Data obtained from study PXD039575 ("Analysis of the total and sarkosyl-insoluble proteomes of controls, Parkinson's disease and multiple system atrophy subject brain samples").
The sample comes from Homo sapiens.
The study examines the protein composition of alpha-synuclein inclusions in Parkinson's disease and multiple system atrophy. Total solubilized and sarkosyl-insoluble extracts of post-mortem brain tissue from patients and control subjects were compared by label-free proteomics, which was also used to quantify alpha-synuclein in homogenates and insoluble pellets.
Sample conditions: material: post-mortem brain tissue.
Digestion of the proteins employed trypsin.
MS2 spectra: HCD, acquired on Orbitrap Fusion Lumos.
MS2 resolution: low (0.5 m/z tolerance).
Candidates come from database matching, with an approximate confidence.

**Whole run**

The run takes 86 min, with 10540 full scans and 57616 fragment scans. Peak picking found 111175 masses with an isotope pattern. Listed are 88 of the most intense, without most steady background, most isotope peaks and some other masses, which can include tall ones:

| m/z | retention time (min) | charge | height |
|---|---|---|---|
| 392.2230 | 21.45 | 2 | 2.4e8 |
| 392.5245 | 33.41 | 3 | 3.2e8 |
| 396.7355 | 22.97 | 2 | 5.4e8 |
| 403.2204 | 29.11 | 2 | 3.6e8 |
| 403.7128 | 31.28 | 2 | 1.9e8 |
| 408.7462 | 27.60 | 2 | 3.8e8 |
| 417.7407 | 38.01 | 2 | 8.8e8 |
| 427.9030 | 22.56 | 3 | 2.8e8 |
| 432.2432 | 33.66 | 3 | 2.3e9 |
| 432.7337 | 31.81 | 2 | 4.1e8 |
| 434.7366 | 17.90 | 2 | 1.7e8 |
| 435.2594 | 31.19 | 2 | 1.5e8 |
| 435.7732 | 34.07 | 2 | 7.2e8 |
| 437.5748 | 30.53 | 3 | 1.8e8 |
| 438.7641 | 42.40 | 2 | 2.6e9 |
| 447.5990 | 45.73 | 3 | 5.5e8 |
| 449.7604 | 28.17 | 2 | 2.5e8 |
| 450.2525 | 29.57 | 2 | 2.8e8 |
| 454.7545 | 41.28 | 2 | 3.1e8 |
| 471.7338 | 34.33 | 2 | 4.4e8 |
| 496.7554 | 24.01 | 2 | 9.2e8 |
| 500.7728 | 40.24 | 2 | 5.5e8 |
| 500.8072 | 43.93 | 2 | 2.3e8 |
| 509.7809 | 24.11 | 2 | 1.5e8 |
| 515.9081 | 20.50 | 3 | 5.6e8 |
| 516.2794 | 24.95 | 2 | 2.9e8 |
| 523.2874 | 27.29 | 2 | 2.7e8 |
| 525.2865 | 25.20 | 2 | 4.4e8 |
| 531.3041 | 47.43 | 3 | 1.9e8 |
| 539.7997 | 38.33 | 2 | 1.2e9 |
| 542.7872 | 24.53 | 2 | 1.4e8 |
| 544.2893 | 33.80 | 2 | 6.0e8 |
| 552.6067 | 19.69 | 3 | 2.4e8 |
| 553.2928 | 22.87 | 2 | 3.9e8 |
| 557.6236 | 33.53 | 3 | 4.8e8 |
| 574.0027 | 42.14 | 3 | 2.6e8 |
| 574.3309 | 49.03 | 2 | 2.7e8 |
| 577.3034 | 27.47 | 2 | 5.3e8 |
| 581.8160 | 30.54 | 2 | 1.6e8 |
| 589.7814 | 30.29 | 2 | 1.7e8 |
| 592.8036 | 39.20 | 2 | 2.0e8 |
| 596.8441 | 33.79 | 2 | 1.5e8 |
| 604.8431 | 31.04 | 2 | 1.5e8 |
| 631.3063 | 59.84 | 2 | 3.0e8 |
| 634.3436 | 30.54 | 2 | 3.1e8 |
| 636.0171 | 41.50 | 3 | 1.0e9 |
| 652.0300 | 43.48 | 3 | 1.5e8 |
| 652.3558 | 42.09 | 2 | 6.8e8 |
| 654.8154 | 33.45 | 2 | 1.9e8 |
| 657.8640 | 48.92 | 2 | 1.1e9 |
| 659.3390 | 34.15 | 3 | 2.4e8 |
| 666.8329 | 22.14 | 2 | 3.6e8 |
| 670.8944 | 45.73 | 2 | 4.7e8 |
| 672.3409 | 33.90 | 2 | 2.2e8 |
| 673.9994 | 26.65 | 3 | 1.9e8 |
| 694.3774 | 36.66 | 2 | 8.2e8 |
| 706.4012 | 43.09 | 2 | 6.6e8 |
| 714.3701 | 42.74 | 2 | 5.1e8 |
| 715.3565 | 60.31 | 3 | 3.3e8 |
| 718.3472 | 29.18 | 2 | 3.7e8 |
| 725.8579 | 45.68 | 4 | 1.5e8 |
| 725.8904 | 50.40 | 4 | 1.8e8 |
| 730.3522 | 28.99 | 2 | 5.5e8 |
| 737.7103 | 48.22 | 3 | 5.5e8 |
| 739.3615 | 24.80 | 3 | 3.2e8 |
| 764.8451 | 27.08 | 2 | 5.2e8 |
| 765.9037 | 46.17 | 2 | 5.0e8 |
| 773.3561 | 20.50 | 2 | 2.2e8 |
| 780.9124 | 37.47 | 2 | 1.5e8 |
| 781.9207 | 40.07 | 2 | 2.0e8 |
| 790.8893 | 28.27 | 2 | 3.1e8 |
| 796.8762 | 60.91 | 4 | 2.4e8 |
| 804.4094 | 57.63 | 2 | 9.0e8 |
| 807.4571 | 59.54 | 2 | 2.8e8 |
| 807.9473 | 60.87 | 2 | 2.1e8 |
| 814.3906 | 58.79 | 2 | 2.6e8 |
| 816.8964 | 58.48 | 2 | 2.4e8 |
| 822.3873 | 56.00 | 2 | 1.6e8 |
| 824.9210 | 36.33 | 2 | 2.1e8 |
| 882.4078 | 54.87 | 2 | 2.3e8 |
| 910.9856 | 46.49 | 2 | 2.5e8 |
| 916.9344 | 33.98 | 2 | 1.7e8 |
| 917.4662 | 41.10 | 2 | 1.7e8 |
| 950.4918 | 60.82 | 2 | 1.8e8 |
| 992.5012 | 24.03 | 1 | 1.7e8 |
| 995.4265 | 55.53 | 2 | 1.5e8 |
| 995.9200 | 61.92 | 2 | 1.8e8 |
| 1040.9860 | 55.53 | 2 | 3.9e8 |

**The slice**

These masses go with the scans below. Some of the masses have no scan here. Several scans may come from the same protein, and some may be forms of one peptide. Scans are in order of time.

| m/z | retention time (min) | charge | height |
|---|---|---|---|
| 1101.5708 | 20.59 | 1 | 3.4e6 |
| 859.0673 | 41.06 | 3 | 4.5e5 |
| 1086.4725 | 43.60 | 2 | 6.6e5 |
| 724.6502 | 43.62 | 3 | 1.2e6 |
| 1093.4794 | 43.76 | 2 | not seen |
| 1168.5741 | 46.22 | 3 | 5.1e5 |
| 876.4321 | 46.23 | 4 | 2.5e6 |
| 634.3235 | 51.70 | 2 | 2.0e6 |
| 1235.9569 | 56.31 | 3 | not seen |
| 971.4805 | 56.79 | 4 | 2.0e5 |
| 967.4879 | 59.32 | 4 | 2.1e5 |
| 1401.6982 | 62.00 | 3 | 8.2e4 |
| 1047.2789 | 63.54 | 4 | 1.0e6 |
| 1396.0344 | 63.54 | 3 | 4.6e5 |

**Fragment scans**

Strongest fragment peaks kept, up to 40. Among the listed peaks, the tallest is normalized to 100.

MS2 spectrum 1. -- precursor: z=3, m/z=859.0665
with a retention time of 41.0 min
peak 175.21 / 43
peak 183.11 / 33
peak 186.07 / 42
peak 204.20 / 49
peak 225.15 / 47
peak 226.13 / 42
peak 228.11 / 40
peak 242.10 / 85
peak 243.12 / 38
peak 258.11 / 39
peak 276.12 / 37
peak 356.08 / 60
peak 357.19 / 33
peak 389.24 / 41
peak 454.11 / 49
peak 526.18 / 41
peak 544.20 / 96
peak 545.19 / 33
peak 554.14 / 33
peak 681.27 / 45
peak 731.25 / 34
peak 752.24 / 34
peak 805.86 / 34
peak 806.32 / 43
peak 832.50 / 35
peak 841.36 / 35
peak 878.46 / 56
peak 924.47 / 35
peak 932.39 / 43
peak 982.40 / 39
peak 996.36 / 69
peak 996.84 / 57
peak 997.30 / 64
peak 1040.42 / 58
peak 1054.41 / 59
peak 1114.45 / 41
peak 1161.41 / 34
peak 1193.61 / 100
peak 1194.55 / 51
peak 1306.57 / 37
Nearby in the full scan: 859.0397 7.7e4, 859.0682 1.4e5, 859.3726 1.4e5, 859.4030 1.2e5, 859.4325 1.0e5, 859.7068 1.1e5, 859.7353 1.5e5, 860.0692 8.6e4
Match: IQNLDQSC[+57.0215]QGTYIC[+71.0371]QAHGPWGK
Posterior probability: 0.40
Not ruled out: something unlisted 0.60
Source protein: Basement membrane-specific heparan sulfate proteoglycan core protein (HSPG2, P98160), if the peptide is right
Identified fragments:
peak 175.21 / 43 <?>
peak 183.11 / 33 <?>
peak 186.07 / 42 <y2-H2O>
peak 204.20 / 49 <y2>
peak 225.15 / 47 <?>
peak 226.13 / 42 <?>
peak 228.11 / 40 <?>
peak 242.10 / 85 <b2>
peak 243.12 / 38 <?>
peak 258.11 / 39 <?>
peak 276.12 / 37 <?>
peak 356.08 / 60 <b3>
peak 357.19 / 33 <?>
peak 389.24 / 41 <?>
peak 454.11 / 49 <?>
peak 526.18 / 41 <y5-H2O>
peak 544.20 / 96 <y5>
peak 545.19 / 33 <y5 iso1>
peak 554.14 / 33 <?>
peak 681.27 / 45 <y6>
peak 731.25 / 34 <?>
peak 752.24 / 34 <y7>
peak 805.86 / 34 <?>
peak 806.32 / 43 <?>
peak 832.50 / 35 <?>
peak 841.36 / 35 <?>
peak 878.46 / 56 <?>
peak 924.47 / 35 <?>
peak 932.39 / 43 <y16^2>
peak 982.40 / 39 <?>
peak 996.36 / 69 <y17^2>
peak 996.84 / 57 <?>
peak 997.30 / 64 <?>
peak 1040.42 / 58 <?>
peak 1054.41 / 59 <y9>
peak 1114.45 / 41 <?>
peak 1161.41 / 34 <?>
peak 1193.61 / 100 <?>
peak 1194.55 / 51 <?>
peak 1306.57 / 37 <?>

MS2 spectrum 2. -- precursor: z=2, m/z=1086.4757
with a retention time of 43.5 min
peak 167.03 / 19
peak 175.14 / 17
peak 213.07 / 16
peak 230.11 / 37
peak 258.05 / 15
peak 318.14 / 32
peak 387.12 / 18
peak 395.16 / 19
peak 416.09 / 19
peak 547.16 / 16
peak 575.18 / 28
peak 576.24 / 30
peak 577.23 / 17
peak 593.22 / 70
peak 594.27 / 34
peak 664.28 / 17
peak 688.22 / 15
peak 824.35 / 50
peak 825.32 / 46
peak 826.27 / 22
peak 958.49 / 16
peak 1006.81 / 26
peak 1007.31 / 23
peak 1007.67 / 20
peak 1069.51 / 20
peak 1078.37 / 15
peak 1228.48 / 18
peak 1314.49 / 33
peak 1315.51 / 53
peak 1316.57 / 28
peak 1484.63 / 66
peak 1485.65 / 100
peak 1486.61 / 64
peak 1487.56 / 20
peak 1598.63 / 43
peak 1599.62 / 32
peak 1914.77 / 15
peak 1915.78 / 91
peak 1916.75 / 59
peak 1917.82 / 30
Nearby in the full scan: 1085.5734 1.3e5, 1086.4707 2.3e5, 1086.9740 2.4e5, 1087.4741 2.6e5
Match: C[+57.0215]PPGYIGLSC[+57.0215]QDC[+57.0215]APGYTR
Posterior probability: 0.99
Source protein: Basement membrane-specific heparan sulfate proteoglycan core protein (HSPG2, P98160)
Identified fragments:
peak 167.03 / 19 <?>
peak 175.14 / 17 <y1>
peak 213.07 / 16 <?>
peak 230.11 / 37 <a2>
peak 258.05 / 15 <b2>
peak 318.14 / 32 <?>
peak 387.12 / 18 <?>
peak 395.16 / 19 <b4-NH3>
peak 416.09 / 19 <?>
peak 547.16 / 16 <a5>
peak 575.18 / 28 <b5>
peak 576.24 / 30 <y5-NH3>
peak 577.23 / 17 <?>
peak 593.22 / 70 <y5>
peak 594.27 / 34 <y5 iso1>
peak 664.28 / 17 <y6>
peak 688.22 / 15 <b6>
peak 824.35 / 50 <y7>
peak 825.32 / 46 <?>
peak 826.27 / 22 <?>
peak 958.49 / 16 <?>
peak 1006.81 / 26 <y18^2>
peak 1007.31 / 23 <?>
peak 1007.67 / 20 <?>
peak 1069.51 / 20 <?>
peak 1078.37 / 15 <prec-NH3^2>
peak 1228.48 / 18 <?>
peak 1314.49 / 33 <y11>
peak 1315.51 / 53 <?>
peak 1316.57 / 28 <?>
peak 1484.63 / 66 <y13>
peak 1485.65 / 100 <?>
peak 1486.61 / 64 <?>
peak 1487.56 / 20 <?>
peak 1598.63 / 43 <?>
peak 1599.62 / 32 <?>
peak 1914.77 / 15 <y17>
peak 1915.78 / 91 <?>
peak 1916.75 / 59 <?>
peak 1917.82 / 30 <?>

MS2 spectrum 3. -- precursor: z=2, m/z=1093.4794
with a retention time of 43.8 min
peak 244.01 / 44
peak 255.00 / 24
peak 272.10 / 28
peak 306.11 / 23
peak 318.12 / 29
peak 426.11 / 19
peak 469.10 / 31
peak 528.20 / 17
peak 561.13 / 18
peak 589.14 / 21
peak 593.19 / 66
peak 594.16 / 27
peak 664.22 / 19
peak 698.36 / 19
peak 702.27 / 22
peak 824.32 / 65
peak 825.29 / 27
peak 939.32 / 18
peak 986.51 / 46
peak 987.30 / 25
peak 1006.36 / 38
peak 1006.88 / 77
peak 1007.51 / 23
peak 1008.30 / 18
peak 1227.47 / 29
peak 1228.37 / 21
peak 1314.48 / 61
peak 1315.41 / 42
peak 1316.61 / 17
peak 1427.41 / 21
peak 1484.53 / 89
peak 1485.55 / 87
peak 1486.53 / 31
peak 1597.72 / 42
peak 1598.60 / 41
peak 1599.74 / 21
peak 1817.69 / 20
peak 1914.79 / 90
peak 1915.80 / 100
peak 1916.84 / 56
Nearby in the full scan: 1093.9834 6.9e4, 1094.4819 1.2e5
Relative to scan 2, the neutral mass is about 14.01 Da heavier. The peaks in common include that scan's y5, y6, y7, y11, y13, y17 and y18^2. Moved by the same mass: scan 2's b2 to 272.10, b5 to 589.14, b6 to 702.27.
Match: C[+71.0371]PPGYIGLSC[+57.0215]QDC[+57.0215]APGYTR
Posterior probability: 0.90
Source protein: Basement membrane-specific heparan sulfate proteoglycan core protein (HSPG2, P98160)
Identified fragments:
peak 244.01 / 44 <a2>
peak 255.00 / 24 <b2-NH3>
peak 272.10 / 28 <b2>
peak 306.11 / 23 <?>
peak 318.12 / 29 <?>
peak 426.11 / 19 <b4>
peak 469.10 / 31 <?>
peak 528.20 / 17 <?>
peak 561.13 / 18 <a5>
peak 589.14 / 21 <b5>
peak 593.19 / 66 <y5>
peak 594.16 / 27 <y5 iso1>
peak 664.22 / 19 <y6>
peak 698.36 / 19 <?>
peak 702.27 / 22 <b6>
peak 824.32 / 65 <y7>
peak 825.29 / 27 <y7 iso1>
peak 939.32 / 18 <y8>
peak 986.51 / 46 <?>
peak 987.30 / 25 <?>
peak 1006.36 / 38 <?>
peak 1006.88 / 77 <y18^2>
peak 1007.51 / 23 <?>
peak 1008.30 / 18 <?>
peak 1227.47 / 29 <y10>
peak 1228.37 / 21 <y10 iso1>
peak 1314.48 / 61 <y11>
peak 1315.41 / 42 <y11 iso1>
peak 1316.61 / 17 <?>
peak 1427.41 / 21 <y12>
peak 1484.53 / 89 <y13>
peak 1485.55 / 87 <y13 iso1>
peak 1486.53 / 31 <?>
peak 1597.72 / 42 <y14>
peak 1598.60 / 41 <y14 iso1>
peak 1599.74 / 21 <?>
peak 1817.69 / 20 <y16>
peak 1914.79 / 90 <y17>
peak 1915.80 / 100 <y17 iso1>
peak 1916.84 / 56 <?>

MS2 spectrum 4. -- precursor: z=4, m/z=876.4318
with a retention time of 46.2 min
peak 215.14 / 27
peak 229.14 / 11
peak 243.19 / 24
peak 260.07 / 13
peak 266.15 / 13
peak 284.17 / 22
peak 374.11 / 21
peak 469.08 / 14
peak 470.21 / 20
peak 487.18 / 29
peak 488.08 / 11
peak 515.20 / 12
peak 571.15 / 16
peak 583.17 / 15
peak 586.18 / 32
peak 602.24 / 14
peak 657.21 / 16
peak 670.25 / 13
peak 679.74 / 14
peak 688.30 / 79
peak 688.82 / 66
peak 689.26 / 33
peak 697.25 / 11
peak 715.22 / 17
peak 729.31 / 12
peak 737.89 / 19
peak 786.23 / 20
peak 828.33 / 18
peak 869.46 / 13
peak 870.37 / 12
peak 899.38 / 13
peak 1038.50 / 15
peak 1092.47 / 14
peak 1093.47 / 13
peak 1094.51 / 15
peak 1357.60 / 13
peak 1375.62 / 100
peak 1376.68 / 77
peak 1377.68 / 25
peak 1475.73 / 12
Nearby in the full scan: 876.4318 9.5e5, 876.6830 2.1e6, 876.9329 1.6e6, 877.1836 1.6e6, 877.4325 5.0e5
Match: IEPSSSQVAEGQTLDLNC[+57.0215]VVPGQSHAQVTWHK
Posterior probability: 0.90
Source protein: Basement membrane-specific heparan sulfate proteoglycan core protein (HSPG2, P98160)
Identified fragments:
peak 215.14 / 27 <a2>
peak 229.14 / 11 <?>
peak 243.19 / 24 <b2>
peak 260.07 / 13 <?>
peak 266.15 / 13 <y2-H2O>
peak 284.17 / 22 <y2>
peak 374.11 / 21 <?>
peak 469.08 / 14 <?>
peak 470.21 / 20 <y3>
peak 487.18 / 29 <?>
peak 488.08 / 11 <?>
peak 515.20 / 12 <?>
peak 571.15 / 16 <y4>
peak 583.17 / 15 <b6-H2O>
peak 586.18 / 32 <?>
peak 602.24 / 14 <?>
peak 657.21 / 16 <?>
peak 670.25 / 13 <y5>
peak 679.74 / 14 <?>
peak 688.30 / 79 <y12^2>
peak 688.82 / 66 <?>
peak 689.26 / 33 <?>
peak 697.25 / 11 <?>
peak 715.22 / 17 <?>
peak 729.31 / 12 <b7>
peak 737.89 / 19 <y13^2>
peak 786.23 / 20 <?>
peak 828.33 / 18 <b8>
peak 869.46 / 13 <y7>
peak 870.37 / 12 <?>
peak 899.38 / 13 <b9>
peak 1038.50 / 15 <y18^2>
peak 1092.47 / 14 <?>
peak 1093.47 / 13 <y9>
peak 1094.51 / 15 <?>
peak 1357.60 / 13 <y12-H2O>
peak 1375.62 / 100 <y12>
peak 1376.68 / 77 <y12 iso1>
peak 1377.68 / 25 <?>
peak 1475.73 / 12 <?>

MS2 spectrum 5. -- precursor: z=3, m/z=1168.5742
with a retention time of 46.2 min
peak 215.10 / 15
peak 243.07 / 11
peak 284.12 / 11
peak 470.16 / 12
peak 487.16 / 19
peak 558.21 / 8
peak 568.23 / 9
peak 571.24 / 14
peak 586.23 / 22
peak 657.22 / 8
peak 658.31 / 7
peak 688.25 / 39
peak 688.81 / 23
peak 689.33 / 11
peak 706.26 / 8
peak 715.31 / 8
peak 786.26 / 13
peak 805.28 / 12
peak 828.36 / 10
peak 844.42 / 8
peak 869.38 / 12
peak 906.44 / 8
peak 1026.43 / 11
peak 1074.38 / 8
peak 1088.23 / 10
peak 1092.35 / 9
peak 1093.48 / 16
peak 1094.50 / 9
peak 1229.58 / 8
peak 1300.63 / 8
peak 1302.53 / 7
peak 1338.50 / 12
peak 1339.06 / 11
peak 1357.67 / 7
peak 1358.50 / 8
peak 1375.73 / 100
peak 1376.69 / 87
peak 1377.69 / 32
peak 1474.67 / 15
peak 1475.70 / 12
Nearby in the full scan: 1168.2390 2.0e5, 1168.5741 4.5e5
Match: IEPSSSQVAEGQTLDLNC[+57.0215]VVPGQSHAQVTWHK with an M+1 precursor
Posterior probability: 0.85
Not ruled out: something unlisted 0.15
Source protein: Basement membrane-specific heparan sulfate proteoglycan core protein (HSPG2, P98160)
Identified fragments:
peak 215.10 / 15 <a2>
peak 243.07 / 11 <b2>
peak 284.12 / 11 <y2>
peak 470.16 / 12 <y3>
peak 487.16 / 19 <?>
peak 558.21 / 8 <?>
peak 568.23 / 9 <?>
peak 571.24 / 14 <y4>
peak 586.23 / 22 <?>
peak 657.22 / 8 <?>
peak 658.31 / 7 <?>
peak 688.25 / 39 <y12^2>
peak 688.81 / 23 <?>
peak 689.33 / 11 <?>
peak 706.26 / 8 <?>
peak 715.31 / 8 <?>
peak 786.26 / 13 <?>
peak 805.28 / 12 <?>
peak 828.36 / 10 <b8>
peak 844.42 / 8 <?>
peak 869.38 / 12 <y7>
peak 906.44 / 8 <?>
peak 1026.43 / 11 <y28^3>
peak 1074.38 / 8 <?>
peak 1088.23 / 10 <?>
peak 1092.35 / 9 <?>
peak 1093.48 / 16 <y9>
peak 1094.50 / 9 <y9 iso1>
peak 1229.58 / 8 <y22-NH3^2 or y22-H2O^2>
peak 1300.63 / 8 <?>
peak 1302.53 / 7 <y23^2>
peak 1338.50 / 12 <y24^2>
peak 1339.06 / 11 <?>
peak 1357.67 / 7 <y12-H2O>
peak 1358.50 / 8 <y12-NH3>
peak 1375.73 / 100 <y12>
peak 1376.69 / 87 <y12 iso1>
peak 1377.69 / 32 <?>
peak 1474.67 / 15 <y13>
peak 1475.70 / 12 <y13 iso1>

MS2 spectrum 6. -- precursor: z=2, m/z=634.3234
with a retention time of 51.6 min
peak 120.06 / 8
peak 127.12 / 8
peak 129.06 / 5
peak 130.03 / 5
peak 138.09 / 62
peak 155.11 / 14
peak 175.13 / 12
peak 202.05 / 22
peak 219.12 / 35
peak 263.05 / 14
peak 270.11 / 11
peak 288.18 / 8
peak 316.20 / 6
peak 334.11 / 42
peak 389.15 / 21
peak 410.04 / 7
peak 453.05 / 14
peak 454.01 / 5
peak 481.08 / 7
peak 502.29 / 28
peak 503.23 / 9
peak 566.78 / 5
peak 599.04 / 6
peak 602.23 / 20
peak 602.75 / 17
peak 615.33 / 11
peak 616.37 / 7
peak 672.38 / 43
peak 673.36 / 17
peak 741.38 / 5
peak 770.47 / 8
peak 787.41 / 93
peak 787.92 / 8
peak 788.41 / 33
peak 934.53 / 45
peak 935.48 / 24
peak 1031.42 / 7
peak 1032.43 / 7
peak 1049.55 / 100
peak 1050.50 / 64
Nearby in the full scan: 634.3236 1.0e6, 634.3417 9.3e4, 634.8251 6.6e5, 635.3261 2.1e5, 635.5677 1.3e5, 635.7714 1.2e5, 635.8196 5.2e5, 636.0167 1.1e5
Match: AM[+15.9949]DFN[+0.9840]GILTIR
Posterior probability: 0.90
Source protein: Basement membrane-specific heparan sulfate proteoglycan core protein (HSPG2, P98160)
Identified fragments:
peak 120.06 / 8 <immonium F>
peak 127.12 / 8 <?>
peak 129.06 / 5 <?>
peak 130.03 / 5 <?>
peak 138.09 / 62 <?>
peak 155.11 / 14 <?>
peak 175.13 / 12 <y1>
peak 202.05 / 22 <b2-NH3>
peak 219.12 / 35 <b2>
peak 263.05 / 14 <?>
peak 270.11 / 11 <y2-H2O>
peak 288.18 / 8 <y2>
peak 316.20 / 6 <b3-H2O>
peak 334.11 / 42 <b3>
peak 389.15 / 21 <y3>
peak 410.04 / 7 <?>
peak 453.05 / 14 <a4>
peak 454.01 / 5 <?>
peak 481.08 / 7 <b4>
peak 502.29 / 28 <y4>
peak 503.23 / 9 <y4 iso1>
peak 566.78 / 5 <?>
peak 599.04 / 6 <y10^2>
peak 602.23 / 20 <?>
peak 602.75 / 17 <?>
peak 615.33 / 11 <y5>
peak 616.37 / 7 <?>
peak 672.38 / 43 <y6>
peak 673.36 / 17 <y6 iso1>
peak 741.38 / 5 <?>
peak 770.47 / 8 <y7-NH3>
peak 787.41 / 93 <y7>
peak 787.92 / 8 <?>
peak 788.41 / 33 <?>
peak 934.53 / 45 <y8>
peak 935.48 / 24 <y8 iso1>
peak 1031.42 / 7 <y9-H2O>
peak 1032.43 / 7 <?>
peak 1049.55 / 100 <y9>
peak 1050.50 / 64 <y9 iso1>

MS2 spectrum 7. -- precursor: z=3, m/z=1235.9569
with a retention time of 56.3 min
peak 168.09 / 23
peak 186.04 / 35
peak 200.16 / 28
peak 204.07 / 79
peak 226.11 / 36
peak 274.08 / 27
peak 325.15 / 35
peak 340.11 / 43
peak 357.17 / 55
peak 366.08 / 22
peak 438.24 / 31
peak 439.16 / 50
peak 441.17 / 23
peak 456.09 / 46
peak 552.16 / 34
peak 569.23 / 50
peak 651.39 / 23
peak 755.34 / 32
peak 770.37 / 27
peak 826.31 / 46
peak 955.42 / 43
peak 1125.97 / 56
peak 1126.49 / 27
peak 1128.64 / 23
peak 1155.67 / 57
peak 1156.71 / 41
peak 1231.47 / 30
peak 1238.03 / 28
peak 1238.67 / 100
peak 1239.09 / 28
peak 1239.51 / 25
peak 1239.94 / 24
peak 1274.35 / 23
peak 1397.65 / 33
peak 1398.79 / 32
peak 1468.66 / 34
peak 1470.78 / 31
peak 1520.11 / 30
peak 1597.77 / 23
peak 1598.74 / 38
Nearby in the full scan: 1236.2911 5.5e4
Match: QVEVIVDTGAM[+15.9949]APGAPQVQAEEAELTVEAGHTATLR with an M+1 precursor
Posterior probability: 0.75
Not ruled out: QVEVIVDTGAM[+15.9949]APGAPQ[+0.9840]VQAEEAELTVEAGHTATLR 0.05; QVEVIVDTGAM[+15.9949]APGAPQVQ[+0.9840]AEEAELTVEAGHTATLR 0.05; something unlisted 0.15
Source protein: Basement membrane-specific heparan sulfate proteoglycan core protein (HSPG2, P98160)
Identified fragments for the leading candidate:
peak 168.09 / 23 <?>
peak 186.04 / 35 <?>
peak 200.16 / 28 <a2>
peak 204.07 / 79 <?>
peak 226.11 / 36 <?>
peak 274.08 / 27 <?>
peak 325.15 / 35 <?>
peak 340.11 / 43 <b3-NH3>
peak 357.17 / 55 <b3>
peak 366.08 / 22 <?>
peak 438.24 / 31 <b4-H2O>
peak 439.16 / 50 <b4-NH3>
peak 441.17 / 23 <?>
peak 456.09 / 46 <b4>
peak 552.16 / 34 <?>
peak 569.23 / 50 <b5>
peak 651.39 / 23 <b6-NH3>
peak 755.34 / 32 <y7>
peak 770.37 / 27 <?>
peak 826.31 / 46 <y8>
peak 955.42 / 43 <y9>
peak 1125.97 / 56 <y21^2>
peak 1126.49 / 27 <?>
peak 1128.64 / 23 <?>
peak 1155.67 / 57 <y11>
peak 1156.71 / 41 <y11 iso1>
peak 1231.47 / 30 <?>
peak 1238.03 / 28 <y24^2>
peak 1238.67 / 100 <?>
peak 1239.09 / 28 <?>
peak 1239.51 / 25 <?>
peak 1239.94 / 24 <?>
peak 1274.35 / 23 <?>
peak 1397.65 / 33 <y13>
peak 1398.79 / 32 <y13 iso1>
peak 1468.66 / 34 <y14>
peak 1470.78 / 31 <?>
peak 1520.11 / 30 <?>
peak 1597.77 / 23 <y15>
peak 1598.74 / 38 <?>

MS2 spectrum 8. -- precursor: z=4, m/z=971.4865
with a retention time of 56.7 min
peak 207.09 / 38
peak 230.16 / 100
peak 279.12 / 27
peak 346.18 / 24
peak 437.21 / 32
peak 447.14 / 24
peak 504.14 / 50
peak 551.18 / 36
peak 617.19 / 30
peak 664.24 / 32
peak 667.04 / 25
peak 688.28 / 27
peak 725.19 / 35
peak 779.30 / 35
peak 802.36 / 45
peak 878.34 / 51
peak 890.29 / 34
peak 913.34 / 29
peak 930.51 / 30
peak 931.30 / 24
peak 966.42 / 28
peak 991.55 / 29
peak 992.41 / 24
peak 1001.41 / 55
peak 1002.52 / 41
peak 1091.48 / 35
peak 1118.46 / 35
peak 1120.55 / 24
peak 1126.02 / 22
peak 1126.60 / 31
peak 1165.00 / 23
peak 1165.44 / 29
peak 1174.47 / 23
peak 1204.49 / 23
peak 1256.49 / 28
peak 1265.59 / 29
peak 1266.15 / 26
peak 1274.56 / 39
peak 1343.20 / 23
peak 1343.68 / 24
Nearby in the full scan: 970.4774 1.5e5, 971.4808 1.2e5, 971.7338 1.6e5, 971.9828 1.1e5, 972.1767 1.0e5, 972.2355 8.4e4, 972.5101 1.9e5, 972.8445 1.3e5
Match: TYGLM[+15.9949]DSHAVLQISSAKPSDAGTYVC[+57.0215]LAQNALGTAQK
Posterior probability: 0.35
Not ruled out: something unlisted 0.65
Source protein: Basement membrane-specific heparan sulfate proteoglycan core protein (HSPG2, P98160), if the peptide is right
Identified fragments:
peak 207.09 / 38 <?>
peak 230.16 / 100 <?>
peak 279.12 / 27 <?>
peak 346.18 / 24 <y3>
peak 437.21 / 32 <?>
peak 447.14 / 24 <y4>
peak 504.14 / 50 <y5>
peak 551.18 / 36 <?>
peak 617.19 / 30 <y6>
peak 664.24 / 32 <?>
peak 667.04 / 25 <b12^2>
peak 688.28 / 27 <y7>
peak 725.19 / 35 <?>
peak 779.30 / 35 <?>
peak 802.36 / 45 <y8>
peak 878.34 / 51 <?>
peak 890.29 / 34 <?>
peak 913.34 / 29 <y9-NH3>
peak 930.51 / 30 <y9>
peak 931.30 / 24 <?>
peak 966.42 / 28 <?>
peak 991.55 / 29 <?>
peak 992.41 / 24 <?>
peak 1001.41 / 55 <y10>
peak 1002.52 / 41 <y10 iso1>
peak 1091.48 / 35 <b10>
peak 1118.46 / 35 <?>
peak 1120.55 / 24 <?>
peak 1126.02 / 22 <?>
peak 1126.60 / 31 <?>
peak 1165.00 / 23 <b23-H2O^2>
peak 1165.44 / 29 <?>
peak 1174.47 / 23 <?>
peak 1204.49 / 23 <b11>
peak 1256.49 / 28 <y12-H2O>
peak 1265.59 / 29 <?>
peak 1266.15 / 26 <?>
peak 1274.56 / 39 <y12>
peak 1343.20 / 23 <?>
peak 1343.68 / 24 <?>

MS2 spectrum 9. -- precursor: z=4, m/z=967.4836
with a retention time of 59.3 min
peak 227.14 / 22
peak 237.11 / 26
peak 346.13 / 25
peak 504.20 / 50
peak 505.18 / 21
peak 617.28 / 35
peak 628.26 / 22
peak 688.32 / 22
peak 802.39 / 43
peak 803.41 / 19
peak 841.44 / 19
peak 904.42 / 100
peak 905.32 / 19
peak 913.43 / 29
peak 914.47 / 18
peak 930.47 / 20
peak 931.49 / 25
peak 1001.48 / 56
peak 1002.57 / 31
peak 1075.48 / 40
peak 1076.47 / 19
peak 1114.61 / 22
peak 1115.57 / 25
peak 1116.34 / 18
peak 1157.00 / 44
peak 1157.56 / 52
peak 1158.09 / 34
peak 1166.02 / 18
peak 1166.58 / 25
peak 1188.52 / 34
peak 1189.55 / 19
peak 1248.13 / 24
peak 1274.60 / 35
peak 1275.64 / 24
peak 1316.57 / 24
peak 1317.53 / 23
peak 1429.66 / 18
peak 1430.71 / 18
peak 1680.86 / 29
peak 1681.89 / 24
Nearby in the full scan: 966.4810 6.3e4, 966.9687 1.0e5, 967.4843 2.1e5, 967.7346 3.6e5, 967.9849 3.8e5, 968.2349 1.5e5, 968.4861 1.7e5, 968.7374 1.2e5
Match: TYGLMDSHAVLQISSAKPSDAGTYVC[+57.0215]LAQNALGTAQK
Posterior probability: 0.90
Source protein: Basement membrane-specific heparan sulfate proteoglycan core protein (HSPG2, P98160)
Identified fragments:
peak 227.14 / 22 <?>
peak 237.11 / 26 <a2>
peak 346.13 / 25 <y3>
peak 504.20 / 50 <y5>
peak 505.18 / 21 <y5 iso1>
peak 617.28 / 35 <y6>
peak 628.26 / 22 <?>
peak 688.32 / 22 <y7>
peak 802.39 / 43 <y8>
peak 803.41 / 19 <y8 iso1>
peak 841.44 / 19 <?>
peak 904.42 / 100 <?>
peak 905.32 / 19 <?>
peak 913.43 / 29 <y9-NH3>
peak 914.47 / 18 <y9-NH3 iso1>
peak 930.47 / 20 <y9>
peak 931.49 / 25 <y27^3>
peak 1001.48 / 56 <y10>
peak 1002.57 / 31 <y10 iso1>
peak 1075.48 / 40 <b10>
peak 1076.47 / 19 <b10 iso1>
peak 1114.61 / 22 <y11>
peak 1115.57 / 25 <b22^2>
peak 1116.34 / 18 <?>
peak 1157.00 / 44 <b23-H2O^2>
peak 1157.56 / 52 <?>
peak 1158.09 / 34 <?>
peak 1166.02 / 18 <b23^2>
peak 1166.58 / 25 <?>
peak 1188.52 / 34 <b11>
peak 1189.55 / 19 <b11 iso1>
peak 1248.13 / 24 <?>
peak 1274.60 / 35 <y12>
peak 1275.64 / 24 <y12 iso1>
peak 1316.57 / 24 <b12>
peak 1317.53 / 23 <b12 iso1>
peak 1429.66 / 18 <b13>
peak 1430.71 / 18 <b13 iso1>
peak 1680.86 / 29 <?>
peak 1681.89 / 24 <?>

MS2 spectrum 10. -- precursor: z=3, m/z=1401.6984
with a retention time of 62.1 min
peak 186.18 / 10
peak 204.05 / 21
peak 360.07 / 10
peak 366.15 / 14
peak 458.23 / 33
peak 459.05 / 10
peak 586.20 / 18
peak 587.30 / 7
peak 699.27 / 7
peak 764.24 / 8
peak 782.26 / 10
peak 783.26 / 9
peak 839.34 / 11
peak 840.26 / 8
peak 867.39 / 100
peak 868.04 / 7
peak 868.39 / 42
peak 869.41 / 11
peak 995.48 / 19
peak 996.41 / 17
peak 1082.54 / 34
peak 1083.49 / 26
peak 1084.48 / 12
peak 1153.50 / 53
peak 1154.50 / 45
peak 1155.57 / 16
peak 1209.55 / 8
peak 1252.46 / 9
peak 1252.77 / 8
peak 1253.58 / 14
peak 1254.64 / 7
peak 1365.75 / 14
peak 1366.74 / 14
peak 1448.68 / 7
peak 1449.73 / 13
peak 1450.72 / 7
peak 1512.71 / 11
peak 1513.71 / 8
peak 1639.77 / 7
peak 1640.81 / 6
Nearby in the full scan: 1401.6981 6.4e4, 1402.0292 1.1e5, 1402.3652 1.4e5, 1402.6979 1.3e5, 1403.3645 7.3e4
Match: YTLSYTAGPQGSPLSDPDVQITGNNIM[+15.9949]LVASQPALQGPER with an M+1 precursor
Posterior probability: 0.60
Not ruled out: YTLSYTAGPQ[+0.9840]GSPLSDPDVQITGNNIM[+15.9949]LVASQPALQGPER 0.10; YTLSYTAGPQGSPLSDPDVQITGNNIM[+15.9949]LVASQ[+0.9840]PALQGPER 0.05; something unlisted 0.25
Source protein: Basement membrane-specific heparan sulfate proteoglycan core protein (HSPG2, P98160), if the peptide is right
Identified fragments for the leading candidate:
peak 186.18 / 10 <?>
peak 204.05 / 21 <?>
peak 360.07 / 10 <b3-H2O>
peak 366.15 / 14 <?>
peak 458.23 / 33 <y4>
peak 459.05 / 10 <y4 iso1>
peak 586.20 / 18 <y5>
peak 587.30 / 7 <y5 iso1>
peak 699.27 / 7 <y6>
peak 764.24 / 8 <?>
peak 782.26 / 10 <b7-H2O>
peak 783.26 / 9 <?>
peak 839.34 / 11 <b8-H2O>
peak 840.26 / 8 <b8-H2O iso1>
peak 867.39 / 100 <y8>
peak 868.04 / 7 <?>
peak 868.39 / 42 <?>
peak 869.41 / 11 <?>
peak 995.48 / 19 <y9>
peak 996.41 / 17 <?>
peak 1082.54 / 34 <y10>
peak 1083.49 / 26 <y10 iso1>
peak 1084.48 / 12 <?>
peak 1153.50 / 53 <y11>
peak 1154.50 / 45 <y11 iso1>
peak 1155.57 / 16 <?>
peak 1209.55 / 8 <b12-NH3>
peak 1252.46 / 9 <y12>
peak 1252.77 / 8 <?>
peak 1253.58 / 14 <?>
peak 1254.64 / 7 <?>
peak 1365.75 / 14 <y13>
peak 1366.74 / 14 <y13 iso1>
peak 1448.68 / 7 <?>
peak 1449.73 / 13 <?>
peak 1450.72 / 7 <?>
peak 1512.71 / 11 <y14>
peak 1513.71 / 8 <y14 iso1>
peak 1639.77 / 7 <?>
peak 1640.81 / 6 <?>

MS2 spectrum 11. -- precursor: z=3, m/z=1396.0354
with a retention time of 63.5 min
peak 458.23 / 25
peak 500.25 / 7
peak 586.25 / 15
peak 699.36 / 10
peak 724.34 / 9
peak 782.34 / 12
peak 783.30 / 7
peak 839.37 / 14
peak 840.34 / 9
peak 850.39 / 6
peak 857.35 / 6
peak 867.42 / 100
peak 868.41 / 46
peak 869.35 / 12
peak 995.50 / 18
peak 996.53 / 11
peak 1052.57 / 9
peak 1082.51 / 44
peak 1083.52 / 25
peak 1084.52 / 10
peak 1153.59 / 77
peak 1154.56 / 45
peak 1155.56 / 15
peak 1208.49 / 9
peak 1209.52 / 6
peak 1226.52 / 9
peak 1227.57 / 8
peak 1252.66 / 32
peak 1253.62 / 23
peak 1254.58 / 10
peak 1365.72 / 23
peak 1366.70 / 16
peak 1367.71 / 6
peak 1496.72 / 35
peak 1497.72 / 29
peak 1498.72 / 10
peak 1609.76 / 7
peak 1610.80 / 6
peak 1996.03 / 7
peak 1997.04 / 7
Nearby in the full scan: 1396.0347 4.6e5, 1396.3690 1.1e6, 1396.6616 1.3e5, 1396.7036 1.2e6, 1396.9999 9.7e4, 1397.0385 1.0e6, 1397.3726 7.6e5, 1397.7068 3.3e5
Match: YTLSYTAGPQGSPLSDPDVQITGNNIMLVASQPALQGPER
Posterior probability: 0.90
Source protein: Basement membrane-specific heparan sulfate proteoglycan core protein (HSPG2, P98160)
Identified fragments:
peak 458.23 / 25 <y4>
peak 500.25 / 7 <?>
peak 586.25 / 15 <y5>
peak 699.36 / 10 <y6>
peak 724.34 / 9 <?>
peak 782.34 / 12 <b7-H2O>
peak 783.30 / 7 <b7-H2O iso1>
peak 839.37 / 14 <b8-H2O>
peak 840.34 / 9 <b8-H2O iso1>
peak 850.39 / 6 <y8-NH3>
peak 857.35 / 6 <b8>
peak 867.42 / 100 <y8>
peak 868.41 / 46 <y8 iso1>
peak 869.35 / 12 <?>
peak 995.50 / 18 <y9>
peak 996.53 / 11 <y9 iso1>
peak 1052.57 / 9 <?>
peak 1082.51 / 44 <y10 or b10>
peak 1083.52 / 25 <?>
peak 1084.52 / 10 <?>
peak 1153.59 / 77 <y11>
peak 1154.56 / 45 <y11 iso1>
peak 1155.56 / 15 <?>
peak 1208.49 / 9 <b12-H2O>
peak 1209.52 / 6 <?>
peak 1226.52 / 9 <b12>
peak 1227.57 / 8 <b12 iso1>
peak 1252.66 / 32 <y12>
peak 1253.62 / 23 <y12 iso1>
peak 1254.58 / 10 <?>
peak 1365.72 / 23 <y13>
peak 1366.70 / 16 <y13 iso1>
peak 1367.71 / 6 <?>
peak 1496.72 / 35 <y14>
peak 1497.72 / 29 <y14 iso1>
peak 1498.72 / 10 <?>
peak 1609.76 / 7 <y15>
peak 1610.80 / 6 <y15 iso1>
peak 1996.03 / 7 <y19>
peak 1997.04 / 7 <y19 iso1>

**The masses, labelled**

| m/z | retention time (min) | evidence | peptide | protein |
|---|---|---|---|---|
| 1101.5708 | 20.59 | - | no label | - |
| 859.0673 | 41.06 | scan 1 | IQNLDQSC[+57.0215]QGTYIC[+71.0371]QAHGPWGK (only a guess) | HSPG2, if the peptide is right |
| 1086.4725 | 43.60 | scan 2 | C[+57.0215]PPGYIGLSC[+57.0215]QDC[+57.0215]APGYTR | HSPG2 |
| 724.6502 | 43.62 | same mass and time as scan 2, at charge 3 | C[+57.0215]PPGYIGLSC[+57.0215]QDC[+57.0215]APGYTR | HSPG2 |
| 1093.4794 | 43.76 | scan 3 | C[+71.0371]PPGYIGLSC[+57.0215]QDC[+57.0215]APGYTR | HSPG2 |
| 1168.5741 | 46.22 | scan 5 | IEPSSSQVAEGQTLDLNC[+57.0215]VVPGQSHAQVTWHK with an M+1 precursor | HSPG2 |
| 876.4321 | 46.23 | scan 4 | IEPSSSQVAEGQTLDLNC[+57.0215]VVPGQSHAQVTWHK | HSPG2 |
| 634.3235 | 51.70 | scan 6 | AM[+15.9949]DFN[+0.9840]GILTIR | HSPG2 |
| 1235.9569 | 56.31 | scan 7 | QVEVIVDTGAM[+15.9949]APGAPQVQAEEAELTVEAGHTATLR with an M+1 precursor (modification uncertain) | HSPG2 |
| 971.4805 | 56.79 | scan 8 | TYGLM[+15.9949]DSHAVLQISSAKPSDAGTYVC[+57.0215]LAQNALGTAQK (only a guess) | HSPG2, if the peptide is right |
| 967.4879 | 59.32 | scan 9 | TYGLMDSHAVLQISSAKPSDAGTYVC[+57.0215]LAQNALGTAQK | HSPG2 |
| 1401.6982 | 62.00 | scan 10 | YTLSYTAGPQGSPLSDPDVQITGNNIM[+15.9949]LVASQPALQGPER with an M+1 precursor (uncertain) | HSPG2, if the peptide is right |
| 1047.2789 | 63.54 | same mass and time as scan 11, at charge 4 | YTLSYTAGPQGSPLSDPDVQITGNNIMLVASQPALQGPER | HSPG2 |
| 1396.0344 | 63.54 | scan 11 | YTLSYTAGPQGSPLSDPDVQITGNNIMLVASQPALQGPER | HSPG2 |

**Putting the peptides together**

- Scans 2, 3, 4, 5, 6, 7, 9 and 11: 6 peptides of Basement membrane-specific heparan sulfate proteoglycan core protein (HSPG2, P98160). These scans cover residues 1417-1456, 1532-1550, 1818-1828, 2345-2376 and 3160-3232 of its 4391 residues. Scans 1, 8 and 10 may belong here too.